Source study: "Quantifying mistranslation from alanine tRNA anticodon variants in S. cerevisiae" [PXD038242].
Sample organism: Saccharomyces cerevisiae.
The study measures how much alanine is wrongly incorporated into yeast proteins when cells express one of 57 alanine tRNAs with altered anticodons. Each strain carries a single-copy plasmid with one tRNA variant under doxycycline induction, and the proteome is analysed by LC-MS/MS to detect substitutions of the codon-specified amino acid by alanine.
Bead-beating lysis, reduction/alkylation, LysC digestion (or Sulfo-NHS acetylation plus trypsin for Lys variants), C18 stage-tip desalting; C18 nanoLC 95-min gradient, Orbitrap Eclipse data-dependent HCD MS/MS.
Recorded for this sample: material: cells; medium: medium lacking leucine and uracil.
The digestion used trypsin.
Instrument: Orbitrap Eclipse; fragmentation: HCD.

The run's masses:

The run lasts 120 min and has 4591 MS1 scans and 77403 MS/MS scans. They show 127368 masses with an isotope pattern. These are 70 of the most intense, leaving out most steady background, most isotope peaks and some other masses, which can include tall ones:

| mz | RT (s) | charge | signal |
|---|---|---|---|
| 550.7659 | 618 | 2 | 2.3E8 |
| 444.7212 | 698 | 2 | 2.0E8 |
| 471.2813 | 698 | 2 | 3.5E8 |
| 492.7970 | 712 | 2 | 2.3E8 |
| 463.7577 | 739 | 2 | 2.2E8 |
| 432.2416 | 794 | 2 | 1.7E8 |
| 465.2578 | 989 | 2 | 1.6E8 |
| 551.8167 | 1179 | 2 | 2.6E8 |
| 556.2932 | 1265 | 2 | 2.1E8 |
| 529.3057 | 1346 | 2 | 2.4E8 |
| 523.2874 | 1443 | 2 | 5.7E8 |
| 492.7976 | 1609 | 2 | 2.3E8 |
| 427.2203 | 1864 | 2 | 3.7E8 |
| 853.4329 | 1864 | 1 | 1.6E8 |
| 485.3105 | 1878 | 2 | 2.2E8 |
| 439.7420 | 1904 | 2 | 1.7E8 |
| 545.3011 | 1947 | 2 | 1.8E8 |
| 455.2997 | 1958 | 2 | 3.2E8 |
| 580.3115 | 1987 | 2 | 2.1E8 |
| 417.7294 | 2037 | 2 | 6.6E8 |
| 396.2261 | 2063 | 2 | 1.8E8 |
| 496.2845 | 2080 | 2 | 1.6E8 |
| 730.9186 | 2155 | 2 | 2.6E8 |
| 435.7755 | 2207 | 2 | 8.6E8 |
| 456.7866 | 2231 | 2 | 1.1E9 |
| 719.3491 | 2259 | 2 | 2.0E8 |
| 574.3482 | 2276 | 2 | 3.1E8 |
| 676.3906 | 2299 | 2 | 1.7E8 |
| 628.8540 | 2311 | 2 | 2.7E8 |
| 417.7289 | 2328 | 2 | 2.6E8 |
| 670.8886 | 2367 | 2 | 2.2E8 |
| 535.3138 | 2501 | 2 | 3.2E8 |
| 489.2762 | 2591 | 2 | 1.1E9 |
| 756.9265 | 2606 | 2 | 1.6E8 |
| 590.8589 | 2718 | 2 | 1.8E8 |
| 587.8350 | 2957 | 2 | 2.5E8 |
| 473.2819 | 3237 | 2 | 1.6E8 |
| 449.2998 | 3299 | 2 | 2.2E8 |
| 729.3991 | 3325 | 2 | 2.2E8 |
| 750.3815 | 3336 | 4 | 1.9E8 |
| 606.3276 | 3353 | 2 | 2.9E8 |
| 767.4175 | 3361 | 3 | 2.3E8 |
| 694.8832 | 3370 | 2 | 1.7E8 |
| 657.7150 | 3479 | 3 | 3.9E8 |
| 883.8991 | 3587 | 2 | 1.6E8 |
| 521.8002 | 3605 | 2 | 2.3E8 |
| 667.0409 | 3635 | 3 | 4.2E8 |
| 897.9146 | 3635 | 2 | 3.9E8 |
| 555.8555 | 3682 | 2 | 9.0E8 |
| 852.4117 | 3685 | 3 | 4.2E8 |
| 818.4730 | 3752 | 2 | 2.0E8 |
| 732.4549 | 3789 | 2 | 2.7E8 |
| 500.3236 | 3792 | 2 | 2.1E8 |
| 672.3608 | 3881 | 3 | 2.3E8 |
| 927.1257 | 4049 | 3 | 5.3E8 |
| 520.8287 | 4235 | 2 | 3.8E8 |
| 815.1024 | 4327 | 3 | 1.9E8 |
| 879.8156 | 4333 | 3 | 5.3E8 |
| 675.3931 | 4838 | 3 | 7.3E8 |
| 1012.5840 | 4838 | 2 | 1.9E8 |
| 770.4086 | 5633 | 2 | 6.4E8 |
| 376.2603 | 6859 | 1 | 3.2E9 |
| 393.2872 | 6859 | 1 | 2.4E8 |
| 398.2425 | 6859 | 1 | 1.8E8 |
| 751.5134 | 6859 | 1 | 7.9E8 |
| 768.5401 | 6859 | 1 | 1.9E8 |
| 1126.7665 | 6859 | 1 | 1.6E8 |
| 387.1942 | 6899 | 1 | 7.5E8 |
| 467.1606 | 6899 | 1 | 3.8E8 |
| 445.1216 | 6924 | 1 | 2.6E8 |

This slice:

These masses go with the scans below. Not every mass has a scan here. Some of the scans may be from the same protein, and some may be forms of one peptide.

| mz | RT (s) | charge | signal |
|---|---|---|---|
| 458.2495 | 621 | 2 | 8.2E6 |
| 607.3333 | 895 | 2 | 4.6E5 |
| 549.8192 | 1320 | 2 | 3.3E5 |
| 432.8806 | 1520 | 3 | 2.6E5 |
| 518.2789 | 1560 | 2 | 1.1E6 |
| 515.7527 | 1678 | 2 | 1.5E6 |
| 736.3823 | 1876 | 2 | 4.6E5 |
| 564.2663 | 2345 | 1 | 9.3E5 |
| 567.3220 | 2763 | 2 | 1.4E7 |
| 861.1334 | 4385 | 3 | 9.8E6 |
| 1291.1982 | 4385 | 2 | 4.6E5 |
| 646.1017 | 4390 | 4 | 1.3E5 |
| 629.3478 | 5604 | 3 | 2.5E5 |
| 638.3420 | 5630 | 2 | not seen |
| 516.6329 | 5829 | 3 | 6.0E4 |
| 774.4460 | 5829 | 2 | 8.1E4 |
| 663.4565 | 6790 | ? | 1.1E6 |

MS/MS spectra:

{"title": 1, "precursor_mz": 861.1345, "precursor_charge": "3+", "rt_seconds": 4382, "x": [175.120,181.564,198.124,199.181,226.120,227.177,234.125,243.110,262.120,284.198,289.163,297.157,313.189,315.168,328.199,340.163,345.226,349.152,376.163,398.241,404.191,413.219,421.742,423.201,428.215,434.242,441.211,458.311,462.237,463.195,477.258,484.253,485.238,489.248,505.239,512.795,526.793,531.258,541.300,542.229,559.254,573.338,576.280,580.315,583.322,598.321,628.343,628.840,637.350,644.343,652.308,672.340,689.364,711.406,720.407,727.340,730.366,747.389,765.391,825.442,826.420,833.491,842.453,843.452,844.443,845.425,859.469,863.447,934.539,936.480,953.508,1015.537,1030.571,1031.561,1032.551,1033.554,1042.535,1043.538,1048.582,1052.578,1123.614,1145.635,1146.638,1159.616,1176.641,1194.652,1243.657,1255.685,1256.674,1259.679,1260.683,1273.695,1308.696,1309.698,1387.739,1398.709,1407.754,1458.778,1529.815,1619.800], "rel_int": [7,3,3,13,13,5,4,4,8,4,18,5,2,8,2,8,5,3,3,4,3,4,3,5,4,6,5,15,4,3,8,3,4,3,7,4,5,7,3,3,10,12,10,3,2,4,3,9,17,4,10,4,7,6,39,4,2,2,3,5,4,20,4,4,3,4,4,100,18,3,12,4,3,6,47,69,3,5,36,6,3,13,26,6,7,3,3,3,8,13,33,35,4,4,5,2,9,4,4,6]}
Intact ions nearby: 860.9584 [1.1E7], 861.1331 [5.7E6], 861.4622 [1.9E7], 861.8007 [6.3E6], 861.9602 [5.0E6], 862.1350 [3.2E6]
Proposed sequence: LIGDAAK(+42.01)NQVAANPQNTIFDIK(+42.01)R
Reliability: fairly high, 90%
Alternatives: none close
Identified fragments: 175.120 is y1 | 345.226 is y2 | 458.311 is y3 | 573.338 is y4 | 720.407 is y5 | 833.491 is y6 | 934.539 is y7 | 1048.582 is y8 | 1176.641 is y9 | 1273.695 is y10 | 637.350 is y10++ | 1387.739 is y11 | 1458.778 is y12 | 1529.815 is y13 | 227.177 is b2 | 284.198 is b3 | 541.300 is b6 | 711.406 is b7 | 825.442 is b8 | 953.508 is b9 | 477.258 is b9++ | 1052.578 is b10 | 526.793 is b10++ | 1123.614 is b11 | 1194.652 is b12 | 1308.696 is b13 | 328.199 is y2-NH3 | 1030.571 is y8-H2O | 1031.561 is y8-NH3 | 1159.616 is y9-NH3 | 580.315 is y9-NH3++ | 1255.685 is y10-H2O | 1256.674 is y10-NH3 | 628.343 is y10-H2O++ | 628.840 is y10-NH3++ | 936.480 is b9-NH3 | 199.181 is a2 | 313.189 is internal AAK(+42.01) | 340.163 is internal NPQ | 413.219 is internal K(+42.01)NQ | 428.215 is internal DAAK(+42.01) | 441.211 is internal PQNT | 484.253 is internal AK(+42.01)NQ | 1309.698 is b13 isotope

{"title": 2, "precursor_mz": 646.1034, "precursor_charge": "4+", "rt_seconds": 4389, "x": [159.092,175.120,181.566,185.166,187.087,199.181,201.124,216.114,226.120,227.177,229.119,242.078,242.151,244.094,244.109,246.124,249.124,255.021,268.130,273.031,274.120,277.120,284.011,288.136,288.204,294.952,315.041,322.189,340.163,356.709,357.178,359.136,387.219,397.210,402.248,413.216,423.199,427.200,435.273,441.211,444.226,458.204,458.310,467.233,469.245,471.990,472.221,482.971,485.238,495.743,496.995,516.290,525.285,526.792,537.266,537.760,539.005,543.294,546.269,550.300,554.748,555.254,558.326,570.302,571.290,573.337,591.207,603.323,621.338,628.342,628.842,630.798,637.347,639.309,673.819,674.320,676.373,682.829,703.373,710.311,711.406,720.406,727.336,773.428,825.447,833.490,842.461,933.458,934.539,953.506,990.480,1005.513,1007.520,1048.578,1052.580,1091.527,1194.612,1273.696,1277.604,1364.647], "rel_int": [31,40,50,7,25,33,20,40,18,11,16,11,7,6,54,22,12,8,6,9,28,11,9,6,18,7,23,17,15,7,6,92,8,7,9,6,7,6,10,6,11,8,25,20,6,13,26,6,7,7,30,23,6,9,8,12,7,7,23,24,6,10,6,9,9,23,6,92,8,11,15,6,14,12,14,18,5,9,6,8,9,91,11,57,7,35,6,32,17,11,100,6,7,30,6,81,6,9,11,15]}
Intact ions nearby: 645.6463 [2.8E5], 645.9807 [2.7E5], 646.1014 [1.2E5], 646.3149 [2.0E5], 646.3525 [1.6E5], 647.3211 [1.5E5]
The same neutral mass as scan 1, in a different charge state and at about the same time. Recurring here: that scan's y3, y4, y5, y6, y7, y8, y10 and y10++.
Proposed sequence: LIGDAAK(+42.01)NQVAANPQNTIFDIK(+42.01)R
Reliability: medium, 75%
Alternatives: none close
Identified fragments: 175.120 is y1 | 458.310 is y3 | 573.337 is y4 | 720.406 is y5 | 833.490 is y6 | 934.539 is y7 | 1048.578 is y8 | 1273.696 is y10 | 637.347 is y10++ | 227.177 is b2 | 711.406 is b7 | 825.447 is b8 | 953.506 is b9 | 1052.580 is b10 | 526.792 is b10++ | 703.373 is b14++ | 628.342 is y10-H2O++ | 628.842 is y10-NH3++ | 199.181 is a2 | 242.151 is internal VAA | 244.094 is internal GDA | 340.163 is internal NPQ | 357.178 is internal IGDA | 413.216 is internal K(+42.01)NQ | 441.211 is internal PQNT

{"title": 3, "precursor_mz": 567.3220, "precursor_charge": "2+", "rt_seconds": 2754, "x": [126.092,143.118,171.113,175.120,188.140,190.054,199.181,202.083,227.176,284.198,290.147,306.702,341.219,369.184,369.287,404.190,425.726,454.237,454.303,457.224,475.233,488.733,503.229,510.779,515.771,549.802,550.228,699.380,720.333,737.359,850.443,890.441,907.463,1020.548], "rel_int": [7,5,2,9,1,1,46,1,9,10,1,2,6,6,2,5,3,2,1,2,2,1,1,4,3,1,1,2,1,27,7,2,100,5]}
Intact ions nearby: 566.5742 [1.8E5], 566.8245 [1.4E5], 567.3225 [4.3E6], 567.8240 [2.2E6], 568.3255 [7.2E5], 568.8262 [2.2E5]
Proposed sequence: LIGLK(+42.01)YNDR
Reliability: high, 99%
Alternatives: none close
Identified fragments: 175.120 is y1 | 290.147 is y2 | 404.190 is y3 | 737.359 is y5 | 369.184 is y5++ | 850.443 is y6 | 425.726 is y6++ | 907.463 is y7 | 454.237 is y7++ | 1020.548 is y8 | 510.779 is y8++ | 227.176 is b2 | 284.198 is b3 | 550.228 is y4-NH3 | 720.333 is y5-NH3 | 890.441 is y7-NH3 | 199.181 is a2 | 171.113 is internal IG | 341.219 is internal GLK(+42.01) | 454.303 is internal IGLK(+42.01) | 126.092 is Imm-K(ac)-NH3 | 143.118 is Imm-K(ac)

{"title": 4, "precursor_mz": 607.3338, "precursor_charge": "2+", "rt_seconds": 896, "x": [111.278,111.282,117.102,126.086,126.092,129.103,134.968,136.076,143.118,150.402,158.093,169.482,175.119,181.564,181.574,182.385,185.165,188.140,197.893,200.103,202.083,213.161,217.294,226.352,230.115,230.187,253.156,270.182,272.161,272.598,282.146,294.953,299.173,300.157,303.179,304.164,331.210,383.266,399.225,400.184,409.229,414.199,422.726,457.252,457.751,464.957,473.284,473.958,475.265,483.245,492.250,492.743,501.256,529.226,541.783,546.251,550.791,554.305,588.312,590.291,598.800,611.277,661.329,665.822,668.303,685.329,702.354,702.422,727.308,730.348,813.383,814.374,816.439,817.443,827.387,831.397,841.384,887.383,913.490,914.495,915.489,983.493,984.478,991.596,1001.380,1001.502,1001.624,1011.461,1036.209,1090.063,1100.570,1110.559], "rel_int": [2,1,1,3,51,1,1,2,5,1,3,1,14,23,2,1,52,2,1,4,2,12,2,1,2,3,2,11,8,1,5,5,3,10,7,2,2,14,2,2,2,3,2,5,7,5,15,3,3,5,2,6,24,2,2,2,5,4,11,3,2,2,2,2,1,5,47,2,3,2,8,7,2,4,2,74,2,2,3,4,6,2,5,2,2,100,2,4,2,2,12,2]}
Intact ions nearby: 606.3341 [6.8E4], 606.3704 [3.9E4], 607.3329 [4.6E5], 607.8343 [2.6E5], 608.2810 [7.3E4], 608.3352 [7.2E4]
Proposed sequence: IVK(+42.01)ENDK(+42.01)QR
Reliability: fairly high, 90%
Alternatives: none close
Identified fragments: 175.119 is y1 | 303.179 is y2 | 473.284 is y3 | 588.312 is y4 | 702.354 is y5 | 831.397 is y6 | 1001.502 is y7 | 501.256 is y7++ | 1100.570 is y8 | 550.791 is y8++ | 213.161 is b2 | 383.266 is b3 | 158.093 is y1-NH3 | 685.329 is y5-NH3 | 813.383 is y6-H2O | 814.374 is y6-NH3 | 983.493 is y7-H2O | 984.478 is y7-NH3 | 492.250 is y7-H2O++ | 492.743 is y7-NH3++ | 541.783 is y8-H2O++ | 185.165 is a2 | 270.182 is internal VK(+42.01) | 272.161 is internal K(+42.01)E-CO | 282.146 is internal K(+42.01)E-H2O | 299.173 is internal K(+42.01)Q | 300.157 is internal K(+42.01)E | 399.225 is internal VK(+42.01)E | 400.184 is internal NDK(+42.01) | 414.199 is internal K(+42.01)EN | 529.226 is internal K(+42.01)END | 126.092 is Imm-K(ac)-NH3 | 143.118 is Imm-K(ac)

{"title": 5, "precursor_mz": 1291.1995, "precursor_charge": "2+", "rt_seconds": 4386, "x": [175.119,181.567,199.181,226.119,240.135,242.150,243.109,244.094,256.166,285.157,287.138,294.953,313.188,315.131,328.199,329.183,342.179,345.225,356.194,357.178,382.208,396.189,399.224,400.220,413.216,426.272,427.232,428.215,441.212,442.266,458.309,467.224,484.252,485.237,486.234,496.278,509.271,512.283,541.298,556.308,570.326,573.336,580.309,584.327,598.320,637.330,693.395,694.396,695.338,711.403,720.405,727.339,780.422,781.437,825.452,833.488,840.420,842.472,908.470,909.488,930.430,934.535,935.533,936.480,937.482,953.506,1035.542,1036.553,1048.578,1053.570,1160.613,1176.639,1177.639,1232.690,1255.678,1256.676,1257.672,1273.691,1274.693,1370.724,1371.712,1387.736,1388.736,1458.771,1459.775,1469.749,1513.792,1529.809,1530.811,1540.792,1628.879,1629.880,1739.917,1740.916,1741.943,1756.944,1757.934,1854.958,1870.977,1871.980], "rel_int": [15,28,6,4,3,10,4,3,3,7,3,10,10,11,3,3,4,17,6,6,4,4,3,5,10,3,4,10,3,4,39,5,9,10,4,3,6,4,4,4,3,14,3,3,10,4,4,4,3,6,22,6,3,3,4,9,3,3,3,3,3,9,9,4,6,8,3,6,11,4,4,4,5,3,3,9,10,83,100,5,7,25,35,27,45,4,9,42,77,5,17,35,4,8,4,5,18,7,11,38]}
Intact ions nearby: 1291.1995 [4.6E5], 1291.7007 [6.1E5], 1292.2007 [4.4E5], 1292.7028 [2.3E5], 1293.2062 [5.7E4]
The same neutral mass as scan 1, in a different charge state and at about the same time. The peaks in common include scan 1's y6, y7, y8, y9, y10, y11, y12 and y13.
Proposed sequence: LIGDAAK(+42.01)NQVAANPQNTIFDIK(+42.01)R
Reliability: fairly high, 90%
Alternatives: none close
Identified fragments: 175.119 is y1 | 345.225 is y2 | 458.309 is y3 | 573.336 is y4 | 720.405 is y5 | 833.488 is y6 | 934.535 is y7 | 1048.578 is y8 | 1176.639 is y9 | 1273.691 is y10 | 1387.736 is y11 | 1458.771 is y12 | 1529.809 is y13 | 1628.879 is y14 | 1756.944 is y15 | 1870.977 is y16 | 399.224 is b4 | 541.298 is b6 | 711.403 is b7 | 825.452 is b8 | 953.506 is b9 | 328.199 is y2-NH3 | 556.308 is y4-NH3 | 1255.678 is y10-H2O | 1739.917 is y15-NH3 | 693.395 is b7-H2O | 936.480 is b9-NH3 | 1035.542 is b10-NH3 | 199.181 is a2 | 226.119 is internal PQ | 242.150 is internal AK(+42.01) | 243.109 is internal NQ | 244.094 is internal GDA | 285.157 is internal K(+42.01)N | 313.188 is internal AAK(+42.01) | 315.131 is internal GDAA | 329.183 is internal NTI | 342.179 is internal NQV | 356.194 is internal AK(+42.01)N | 357.178 is internal IGDA | 413.216 is internal K(+42.01)NQ | 427.232 is internal AAK(+42.01)N | 428.215 is internal DAAK(+42.01) | 441.212 is internal PQNT | 484.252 is internal AK(+42.01)NQ | 512.283 is internal K(+42.01)NQV | 935.533 is y7 isotope | 1177.639 is y9 isotope | 1274.693 is y10 isotope | 1388.736 is y11 isotope | 1459.775 is y12 isotope | 1530.811 is y13 isotope | 1740.916 is y15-NH3 isotope

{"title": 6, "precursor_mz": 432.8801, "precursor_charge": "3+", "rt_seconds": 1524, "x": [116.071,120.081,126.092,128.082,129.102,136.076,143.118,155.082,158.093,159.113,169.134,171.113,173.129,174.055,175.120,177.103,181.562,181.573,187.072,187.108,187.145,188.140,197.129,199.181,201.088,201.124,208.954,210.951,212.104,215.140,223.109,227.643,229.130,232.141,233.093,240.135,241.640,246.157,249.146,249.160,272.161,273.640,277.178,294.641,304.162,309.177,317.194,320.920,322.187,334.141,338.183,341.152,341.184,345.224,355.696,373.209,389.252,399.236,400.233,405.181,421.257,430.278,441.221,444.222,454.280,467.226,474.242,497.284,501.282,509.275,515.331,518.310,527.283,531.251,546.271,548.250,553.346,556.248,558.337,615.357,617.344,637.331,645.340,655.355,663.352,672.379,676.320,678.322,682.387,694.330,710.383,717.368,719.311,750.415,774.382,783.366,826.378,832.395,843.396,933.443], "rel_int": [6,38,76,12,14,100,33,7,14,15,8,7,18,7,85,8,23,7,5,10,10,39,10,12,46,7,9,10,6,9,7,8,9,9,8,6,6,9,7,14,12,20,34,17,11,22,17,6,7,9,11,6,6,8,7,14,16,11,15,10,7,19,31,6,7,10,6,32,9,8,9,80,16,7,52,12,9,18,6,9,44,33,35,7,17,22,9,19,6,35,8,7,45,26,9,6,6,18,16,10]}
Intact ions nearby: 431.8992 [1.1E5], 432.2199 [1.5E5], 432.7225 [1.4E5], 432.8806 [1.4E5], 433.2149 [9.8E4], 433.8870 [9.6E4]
Proposed sequence: IYSTIYDHER
Reliability: high, 99%
Alternatives: none close
Identified fragments: 175.120 is y1 | 304.162 is y2 | 441.221 is y3 | 556.248 is y4 | 719.311 is y5 | 832.395 is y6 | 933.443 is y7 | 467.226 is y7++ | 158.093 is y1-NH3 | 249.160 is a2 | 136.076 is Imm-Y

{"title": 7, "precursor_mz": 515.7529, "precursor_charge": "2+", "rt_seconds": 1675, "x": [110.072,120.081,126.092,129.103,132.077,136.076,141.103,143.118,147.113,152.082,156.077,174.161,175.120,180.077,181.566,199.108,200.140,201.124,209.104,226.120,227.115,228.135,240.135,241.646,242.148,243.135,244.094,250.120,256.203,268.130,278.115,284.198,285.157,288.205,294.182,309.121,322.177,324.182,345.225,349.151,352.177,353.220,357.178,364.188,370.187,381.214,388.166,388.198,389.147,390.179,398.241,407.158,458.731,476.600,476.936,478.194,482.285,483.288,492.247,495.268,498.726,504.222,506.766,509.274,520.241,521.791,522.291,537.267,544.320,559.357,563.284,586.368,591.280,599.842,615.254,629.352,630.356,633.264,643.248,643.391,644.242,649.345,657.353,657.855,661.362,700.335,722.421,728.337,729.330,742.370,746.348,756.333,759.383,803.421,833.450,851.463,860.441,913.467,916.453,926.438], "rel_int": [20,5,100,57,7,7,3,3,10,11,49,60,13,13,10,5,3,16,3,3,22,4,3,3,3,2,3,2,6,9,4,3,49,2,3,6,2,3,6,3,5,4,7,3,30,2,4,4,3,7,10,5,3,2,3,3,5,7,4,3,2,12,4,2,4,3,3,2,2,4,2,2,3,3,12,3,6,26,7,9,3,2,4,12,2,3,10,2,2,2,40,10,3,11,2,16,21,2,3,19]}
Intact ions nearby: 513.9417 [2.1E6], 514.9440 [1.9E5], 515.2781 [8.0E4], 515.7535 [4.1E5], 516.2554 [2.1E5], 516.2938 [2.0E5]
Proposed sequence: NK(+42.01)LENYAH
Reliability: high, 99%
Alternatives: none close
Identified fragments: 156.077 is y1 | 227.115 is y2 | 390.179 is y3 | 504.222 is y4 | 633.264 is y5 | 746.348 is y6 | 916.453 is y7 | 458.731 is y7++ | 285.157 is b2 | 398.241 is b3 | 209.104 is y2-H2O | 615.254 is y5-H2O | 728.337 is y6-H2O | 729.330 is y6-NH3 | 268.130 is b2-NH3 | 381.214 is b3-NH3 | 509.274 is b4-H2O | 349.151 is internal NYA | 357.178 is internal LEN | 389.147 is internal ENY-H2O | 407.158 is internal ENY | 478.194 is internal ENYA | 520.241 is internal LENY | 110.072 is Imm-H | 126.092 is Imm-K(ac)-NH3 | 136.076 is Imm-Y | 143.118 is Imm-K(ac)

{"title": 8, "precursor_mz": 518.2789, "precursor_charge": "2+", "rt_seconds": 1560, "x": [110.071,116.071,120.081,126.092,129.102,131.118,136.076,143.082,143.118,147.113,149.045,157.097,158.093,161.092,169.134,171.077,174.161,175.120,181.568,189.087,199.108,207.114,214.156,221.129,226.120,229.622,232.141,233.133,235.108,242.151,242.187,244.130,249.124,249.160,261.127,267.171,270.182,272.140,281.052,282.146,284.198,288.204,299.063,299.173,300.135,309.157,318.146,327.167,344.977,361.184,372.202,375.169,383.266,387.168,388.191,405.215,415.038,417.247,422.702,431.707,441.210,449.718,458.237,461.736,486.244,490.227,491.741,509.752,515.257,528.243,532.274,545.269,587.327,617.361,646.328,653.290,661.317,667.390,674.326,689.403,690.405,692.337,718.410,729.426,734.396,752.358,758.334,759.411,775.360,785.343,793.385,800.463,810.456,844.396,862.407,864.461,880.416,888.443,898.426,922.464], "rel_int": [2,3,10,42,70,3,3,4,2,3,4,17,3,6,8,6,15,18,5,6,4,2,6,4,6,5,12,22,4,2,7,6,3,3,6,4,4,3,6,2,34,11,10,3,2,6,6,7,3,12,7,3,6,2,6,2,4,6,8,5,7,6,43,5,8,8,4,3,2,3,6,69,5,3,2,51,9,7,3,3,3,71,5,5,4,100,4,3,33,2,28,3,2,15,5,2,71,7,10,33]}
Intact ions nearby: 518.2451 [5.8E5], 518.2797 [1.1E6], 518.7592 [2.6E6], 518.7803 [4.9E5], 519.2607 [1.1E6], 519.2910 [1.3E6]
Proposed sequence: IK(+42.01)VYEGER
Reliability: high, 99%
Alternatives: none close
Identified fragments: 175.120 is y1 | 361.184 is y3 | 490.227 is y4 | 653.290 is y5 | 752.358 is y6 | 922.464 is y7 | 461.736 is y7++ | 284.198 is b2 | 383.266 is b3 | 158.093 is y1-NH3 | 318.146 is y5-H2O++ | 267.171 is b2-NH3 | 126.092 is Imm-K(ac)-NH3 | 136.076 is Imm-Y | 143.118 is Imm-K(ac)

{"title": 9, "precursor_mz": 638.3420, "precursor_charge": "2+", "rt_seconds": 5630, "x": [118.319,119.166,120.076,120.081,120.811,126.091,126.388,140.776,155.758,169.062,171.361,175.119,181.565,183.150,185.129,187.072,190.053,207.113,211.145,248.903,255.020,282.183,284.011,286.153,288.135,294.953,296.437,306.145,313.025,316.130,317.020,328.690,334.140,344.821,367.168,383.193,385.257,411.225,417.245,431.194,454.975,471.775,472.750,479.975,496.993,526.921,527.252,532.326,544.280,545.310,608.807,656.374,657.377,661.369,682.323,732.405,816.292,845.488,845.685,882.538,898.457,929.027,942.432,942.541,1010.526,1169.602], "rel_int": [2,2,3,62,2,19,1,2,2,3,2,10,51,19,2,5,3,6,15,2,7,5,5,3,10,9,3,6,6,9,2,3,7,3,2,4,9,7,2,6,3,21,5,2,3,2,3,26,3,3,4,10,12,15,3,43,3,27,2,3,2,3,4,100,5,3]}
Proposed sequence: (+42.01)-GSFPLAEFPLR
Reliability: high, 99%
Alternatives: none close
Identified fragments: 175.119 is y1 | 385.257 is y3 | 532.326 is y4 | 661.369 is y5 | 732.405 is y6 | 845.488 is y7 | 942.541 is y8 | 471.775 is y8++ | 545.310 is y9++ | 187.072 is b2 | 334.140 is b3 | 431.194 is b4 | 544.280 is b5 | 169.062 is b2-H2O | 316.130 is b3-H2O | 306.145 is a3 | 183.150 is internal PL-CO | 185.129 is internal LA | 211.145 is internal PL | 282.183 is internal PLA | 411.225 is internal PLAE | 120.081 is Imm-F

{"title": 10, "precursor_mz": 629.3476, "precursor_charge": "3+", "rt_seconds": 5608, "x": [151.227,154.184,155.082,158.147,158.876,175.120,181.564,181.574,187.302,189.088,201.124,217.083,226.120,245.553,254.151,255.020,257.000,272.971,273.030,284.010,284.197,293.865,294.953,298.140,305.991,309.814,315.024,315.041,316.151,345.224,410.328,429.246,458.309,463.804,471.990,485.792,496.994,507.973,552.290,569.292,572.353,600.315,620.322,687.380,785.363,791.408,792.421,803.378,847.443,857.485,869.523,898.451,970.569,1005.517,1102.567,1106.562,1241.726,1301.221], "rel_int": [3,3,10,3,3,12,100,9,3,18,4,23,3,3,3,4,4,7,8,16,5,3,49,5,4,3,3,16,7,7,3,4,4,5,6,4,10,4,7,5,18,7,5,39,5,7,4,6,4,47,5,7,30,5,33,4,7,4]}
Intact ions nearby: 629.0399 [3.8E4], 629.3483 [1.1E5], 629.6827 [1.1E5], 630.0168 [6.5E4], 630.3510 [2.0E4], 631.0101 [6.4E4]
Proposed sequence: SELSDLGTLIK(+42.01)DNLK(+42.01)R
Reliability: fairly high, 90%
Alternatives: none close
Identified fragments: 175.120 is y1 | 345.224 is y2 | 458.309 is y3 | 572.353 is y4 | 687.380 is y5 | 857.485 is y6 | 429.246 is y6++ | 970.569 is y7 | 485.792 is y7++ | 1241.726 is y10 | 217.083 is b2 | 803.378 is b8 | 785.363 is b8-H2O | 898.451 is b9-H2O | 189.088 is a2 | 298.140 is internal LSD-H2O | 316.151 is internal LSD

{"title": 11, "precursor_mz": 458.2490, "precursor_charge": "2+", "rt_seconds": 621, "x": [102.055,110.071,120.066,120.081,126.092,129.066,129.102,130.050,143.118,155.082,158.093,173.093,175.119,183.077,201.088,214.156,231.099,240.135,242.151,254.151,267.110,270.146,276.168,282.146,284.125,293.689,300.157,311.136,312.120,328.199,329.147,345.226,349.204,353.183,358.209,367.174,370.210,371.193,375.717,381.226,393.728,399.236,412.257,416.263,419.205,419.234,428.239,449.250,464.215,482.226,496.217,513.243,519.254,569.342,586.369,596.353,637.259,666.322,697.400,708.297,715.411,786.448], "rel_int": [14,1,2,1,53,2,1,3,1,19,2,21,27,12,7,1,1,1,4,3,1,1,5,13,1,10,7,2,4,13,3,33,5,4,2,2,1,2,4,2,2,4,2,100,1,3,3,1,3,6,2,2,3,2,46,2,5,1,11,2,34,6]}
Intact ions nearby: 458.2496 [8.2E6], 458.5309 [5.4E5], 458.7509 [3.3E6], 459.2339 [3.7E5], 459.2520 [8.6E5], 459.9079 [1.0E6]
Proposed sequence: EAEK(+42.01)AK(+42.01)R
Reliability: fairly high, 90%
Alternatives: none close
Identified fragments: 175.119 is y1 | 345.226 is y2 | 416.263 is y3 | 586.369 is y4 | 293.689 is y4++ | 715.411 is y5 | 358.209 is y5++ | 786.448 is y6 | 393.728 is y6++ | 201.088 is b2 | 371.193 is b6++ | 158.093 is y1-NH3 | 328.199 is y2-NH3 | 399.236 is y3-NH3 | 569.342 is y4-NH3 | 697.400 is y5-H2O | 349.204 is y5-H2O++ | 183.077 is b2-H2O | 312.120 is b3-H2O | 482.226 is b4-H2O | 102.055 is a1 | 173.093 is a2 | 214.156 is internal K(+42.01)A-CO | 242.151 is internal K(+42.01)A | 282.146 is internal EK(+42.01)-H2O | 300.157 is internal EK(+42.01) | 412.257 is internal K(+42.01)AK(+42.01) | 126.092 is Imm-K(ac)-NH3 | 143.118 is Imm-K(ac)

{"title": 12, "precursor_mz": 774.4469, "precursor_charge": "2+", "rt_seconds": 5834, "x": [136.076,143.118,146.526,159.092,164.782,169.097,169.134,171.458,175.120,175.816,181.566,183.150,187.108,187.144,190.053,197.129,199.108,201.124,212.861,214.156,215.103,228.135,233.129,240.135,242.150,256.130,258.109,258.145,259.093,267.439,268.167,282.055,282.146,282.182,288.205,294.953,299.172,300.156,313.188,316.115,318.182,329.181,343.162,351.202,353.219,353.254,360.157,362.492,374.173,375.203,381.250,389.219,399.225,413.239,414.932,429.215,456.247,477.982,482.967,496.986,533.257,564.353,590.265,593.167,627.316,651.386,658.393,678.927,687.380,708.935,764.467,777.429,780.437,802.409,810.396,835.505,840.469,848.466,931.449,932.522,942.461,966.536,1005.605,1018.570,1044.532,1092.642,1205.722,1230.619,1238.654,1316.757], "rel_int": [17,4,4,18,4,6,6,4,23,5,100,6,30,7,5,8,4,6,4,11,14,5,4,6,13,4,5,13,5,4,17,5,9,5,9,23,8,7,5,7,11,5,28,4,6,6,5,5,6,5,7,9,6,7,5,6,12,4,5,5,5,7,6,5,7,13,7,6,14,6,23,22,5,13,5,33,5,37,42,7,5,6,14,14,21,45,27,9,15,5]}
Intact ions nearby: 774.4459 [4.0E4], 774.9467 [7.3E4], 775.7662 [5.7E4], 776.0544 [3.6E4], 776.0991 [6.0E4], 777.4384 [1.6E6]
Proposed sequence: DVQLSK(+42.01)ALSYLLR
Reliability: high, 99%
Alternatives: none close
Identified fragments: 175.120 is y1 | 288.205 is y2 | 564.353 is y4 | 651.386 is y5 | 764.467 is y6 | 835.505 is y7 | 1005.605 is y8 | 1092.642 is y9 | 1205.722 is y10 | 215.103 is b2 | 343.162 is b3 | 456.247 is b4 | 687.380 is b12++ | 1316.757 is y11-NH3 | 658.393 is y11-H2O++ | 966.536 is b9-H2O | 187.108 is a2 | 329.181 is internal QLS | 136.076 is Imm-Y | 143.118 is Imm-K(ac)

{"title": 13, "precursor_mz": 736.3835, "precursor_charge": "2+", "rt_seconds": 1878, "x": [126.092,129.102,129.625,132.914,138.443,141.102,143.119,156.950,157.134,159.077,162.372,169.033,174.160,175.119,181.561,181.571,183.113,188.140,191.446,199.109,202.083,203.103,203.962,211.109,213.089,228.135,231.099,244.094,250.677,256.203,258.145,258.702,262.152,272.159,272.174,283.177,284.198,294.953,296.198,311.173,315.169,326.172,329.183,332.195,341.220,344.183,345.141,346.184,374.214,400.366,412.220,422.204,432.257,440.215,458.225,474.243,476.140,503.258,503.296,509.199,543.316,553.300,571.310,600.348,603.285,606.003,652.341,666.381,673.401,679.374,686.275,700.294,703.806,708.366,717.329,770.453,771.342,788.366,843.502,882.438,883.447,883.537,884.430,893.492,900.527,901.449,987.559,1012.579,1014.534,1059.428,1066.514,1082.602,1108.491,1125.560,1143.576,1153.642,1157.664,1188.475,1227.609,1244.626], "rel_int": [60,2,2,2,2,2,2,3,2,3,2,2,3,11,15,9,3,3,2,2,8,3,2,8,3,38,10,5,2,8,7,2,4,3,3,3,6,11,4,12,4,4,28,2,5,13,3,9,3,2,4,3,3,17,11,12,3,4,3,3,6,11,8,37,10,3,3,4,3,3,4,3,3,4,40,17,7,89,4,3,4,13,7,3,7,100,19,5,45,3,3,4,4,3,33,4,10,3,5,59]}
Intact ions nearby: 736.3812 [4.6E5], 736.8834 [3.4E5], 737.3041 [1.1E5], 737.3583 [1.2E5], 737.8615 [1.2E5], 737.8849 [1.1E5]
Proposed sequence: GK(+42.01)TEILANEQGNR
Reliability: high, 99%
Alternatives: none close
Identified fragments: 175.119 is y1 | 346.184 is y3 | 474.243 is y4 | 603.285 is y5 | 717.329 is y6 | 788.366 is y7 | 901.449 is y8 | 1014.534 is y9 | 1143.576 is y10 | 1244.626 is y11 | 228.135 is b2 | 329.183 is b3 | 458.225 is b4 | 571.310 is b5 | 771.342 is y7-NH3 | 883.447 is y8-H2O | 884.430 is y8-NH3 | 1125.560 is y10-H2O | 1227.609 is y11-NH3 | 211.109 is b2-NH3 | 311.173 is b3-H2O | 440.215 is b4-H2O | 553.300 is b5-H2O | 666.381 is b6-H2O | 543.316 is a5 | 203.103 is internal TE-CO | 213.089 is internal TE-H2O | 231.099 is internal TE | 244.094 is internal NE | 272.159 is internal K(+42.01)T | 326.172 is internal TEI-H2O | 344.183 is internal TEI | 126.092 is Imm-K(ac)-NH3 | 143.119 is Imm-K(ac)

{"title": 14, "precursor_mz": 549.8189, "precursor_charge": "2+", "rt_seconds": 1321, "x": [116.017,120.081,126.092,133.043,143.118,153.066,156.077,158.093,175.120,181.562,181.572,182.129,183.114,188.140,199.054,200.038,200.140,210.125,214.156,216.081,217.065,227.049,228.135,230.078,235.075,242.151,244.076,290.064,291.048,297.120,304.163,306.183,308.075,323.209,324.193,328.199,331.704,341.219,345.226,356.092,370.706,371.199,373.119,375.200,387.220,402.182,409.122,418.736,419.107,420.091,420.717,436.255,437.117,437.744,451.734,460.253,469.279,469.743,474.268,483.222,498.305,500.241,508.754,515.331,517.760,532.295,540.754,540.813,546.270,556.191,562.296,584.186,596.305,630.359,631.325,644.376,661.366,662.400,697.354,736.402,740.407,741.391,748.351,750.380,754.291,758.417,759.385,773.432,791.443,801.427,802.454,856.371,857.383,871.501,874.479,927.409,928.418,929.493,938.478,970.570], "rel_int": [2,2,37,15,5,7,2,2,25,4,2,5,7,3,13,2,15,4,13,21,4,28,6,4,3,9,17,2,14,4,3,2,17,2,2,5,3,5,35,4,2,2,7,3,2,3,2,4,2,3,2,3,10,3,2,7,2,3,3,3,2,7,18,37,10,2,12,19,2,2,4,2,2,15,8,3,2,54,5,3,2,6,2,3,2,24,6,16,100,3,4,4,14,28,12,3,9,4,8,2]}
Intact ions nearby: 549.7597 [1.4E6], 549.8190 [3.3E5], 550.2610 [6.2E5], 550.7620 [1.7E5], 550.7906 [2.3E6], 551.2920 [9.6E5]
Proposed sequence: QVLQK(+42.01)DK(+42.01)R
Reliability: fairly high, 90%
Alternatives: none close
Identified fragments: 175.120 is y1 | 345.226 is y2 | 460.253 is y3 | 630.359 is y4 | 758.417 is y5 | 871.501 is y6 | 436.255 is y6++ | 970.570 is y7 | 228.135 is b2 | 341.219 is b3 | 469.279 is b4 | 158.093 is y1-NH3 | 328.199 is y2-NH3 | 740.407 is y5-H2O | 741.391 is y5-NH3 | 370.706 is y5-H2O++ | 371.199 is y5-NH3++ | 210.125 is b2-H2O | 323.209 is b3-H2O | 324.193 is b3-NH3 | 736.402 is b6-H2O | 200.140 is a2 | 540.813 is prec-H2O++ | 126.092 is Imm-K(ac)-NH3 | 143.118 is Imm-K(ac)

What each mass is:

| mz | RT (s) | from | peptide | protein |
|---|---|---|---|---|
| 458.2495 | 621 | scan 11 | EAEK(+42.01)AK(+42.01)R | KAR2 |
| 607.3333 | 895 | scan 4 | IVK(+42.01)ENDK(+42.01)QR | TPT1 |
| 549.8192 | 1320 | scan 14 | QVLQK(+42.01)DK(+42.01)R | TPT1 |
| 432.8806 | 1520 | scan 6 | IYSTIYDHER | CDC4 (or a close relative) |
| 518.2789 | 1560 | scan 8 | IK(+42.01)VYEGER | KAR2 |
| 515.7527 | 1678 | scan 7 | NK(+42.01)LENYAH | KAR2 |
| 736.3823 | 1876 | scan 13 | GK(+42.01)TEILANEQGNR | KAR2 |
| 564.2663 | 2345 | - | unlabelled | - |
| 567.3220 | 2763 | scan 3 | LIGLK(+42.01)YNDR | KAR2 |
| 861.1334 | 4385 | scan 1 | LIGDAAK(+42.01)NQVAANPQNTIFDIK(+42.01)R | KAR2 |
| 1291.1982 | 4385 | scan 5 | LIGDAAK(+42.01)NQVAANPQNTIFDIK(+42.01)R | KAR2 |
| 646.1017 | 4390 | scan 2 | LIGDAAK(+42.01)NQVAANPQNTIFDIK(+42.01)R (uncertain) | KAR2, if the peptide is right |
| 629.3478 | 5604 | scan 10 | SELSDLGTLIK(+42.01)DNLK(+42.01)R | CDC4 |
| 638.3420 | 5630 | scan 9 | (+42.01)-GSFPLAEFPLR | CDC4 |
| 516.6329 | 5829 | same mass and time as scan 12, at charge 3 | DVQLSK(+42.01)ALSYLLR | TPT1 |
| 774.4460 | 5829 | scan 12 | DVQLSK(+42.01)ALSYLLR | TPT1 |
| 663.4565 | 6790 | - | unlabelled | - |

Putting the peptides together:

- Scans 1, 3, 5, 7, 8, 11 and 13: 6 peptides of Endoplasmic reticulum chaperone BiP (KAR2, P16474). These scans cover residues 70-82, 96-127, 311-317, 483-490 and 583-590 of its 682 residues. Scan 2 may belong here too.
- Scans 4, 12 and 14: 3 peptides of tRNA 2'-phosphotransferase (TPT1, Q12272). These scans cover residues 3-23 and 63-71 of its 230 residues.
- Scans 6, 9 and 10: 3 peptides of Cell division control protein 4 (CDC4, P07834). These scans cover residues 2-12, 257-272 and 573-582 of its 779 residues. 1 of the peptides could also come from a close relative.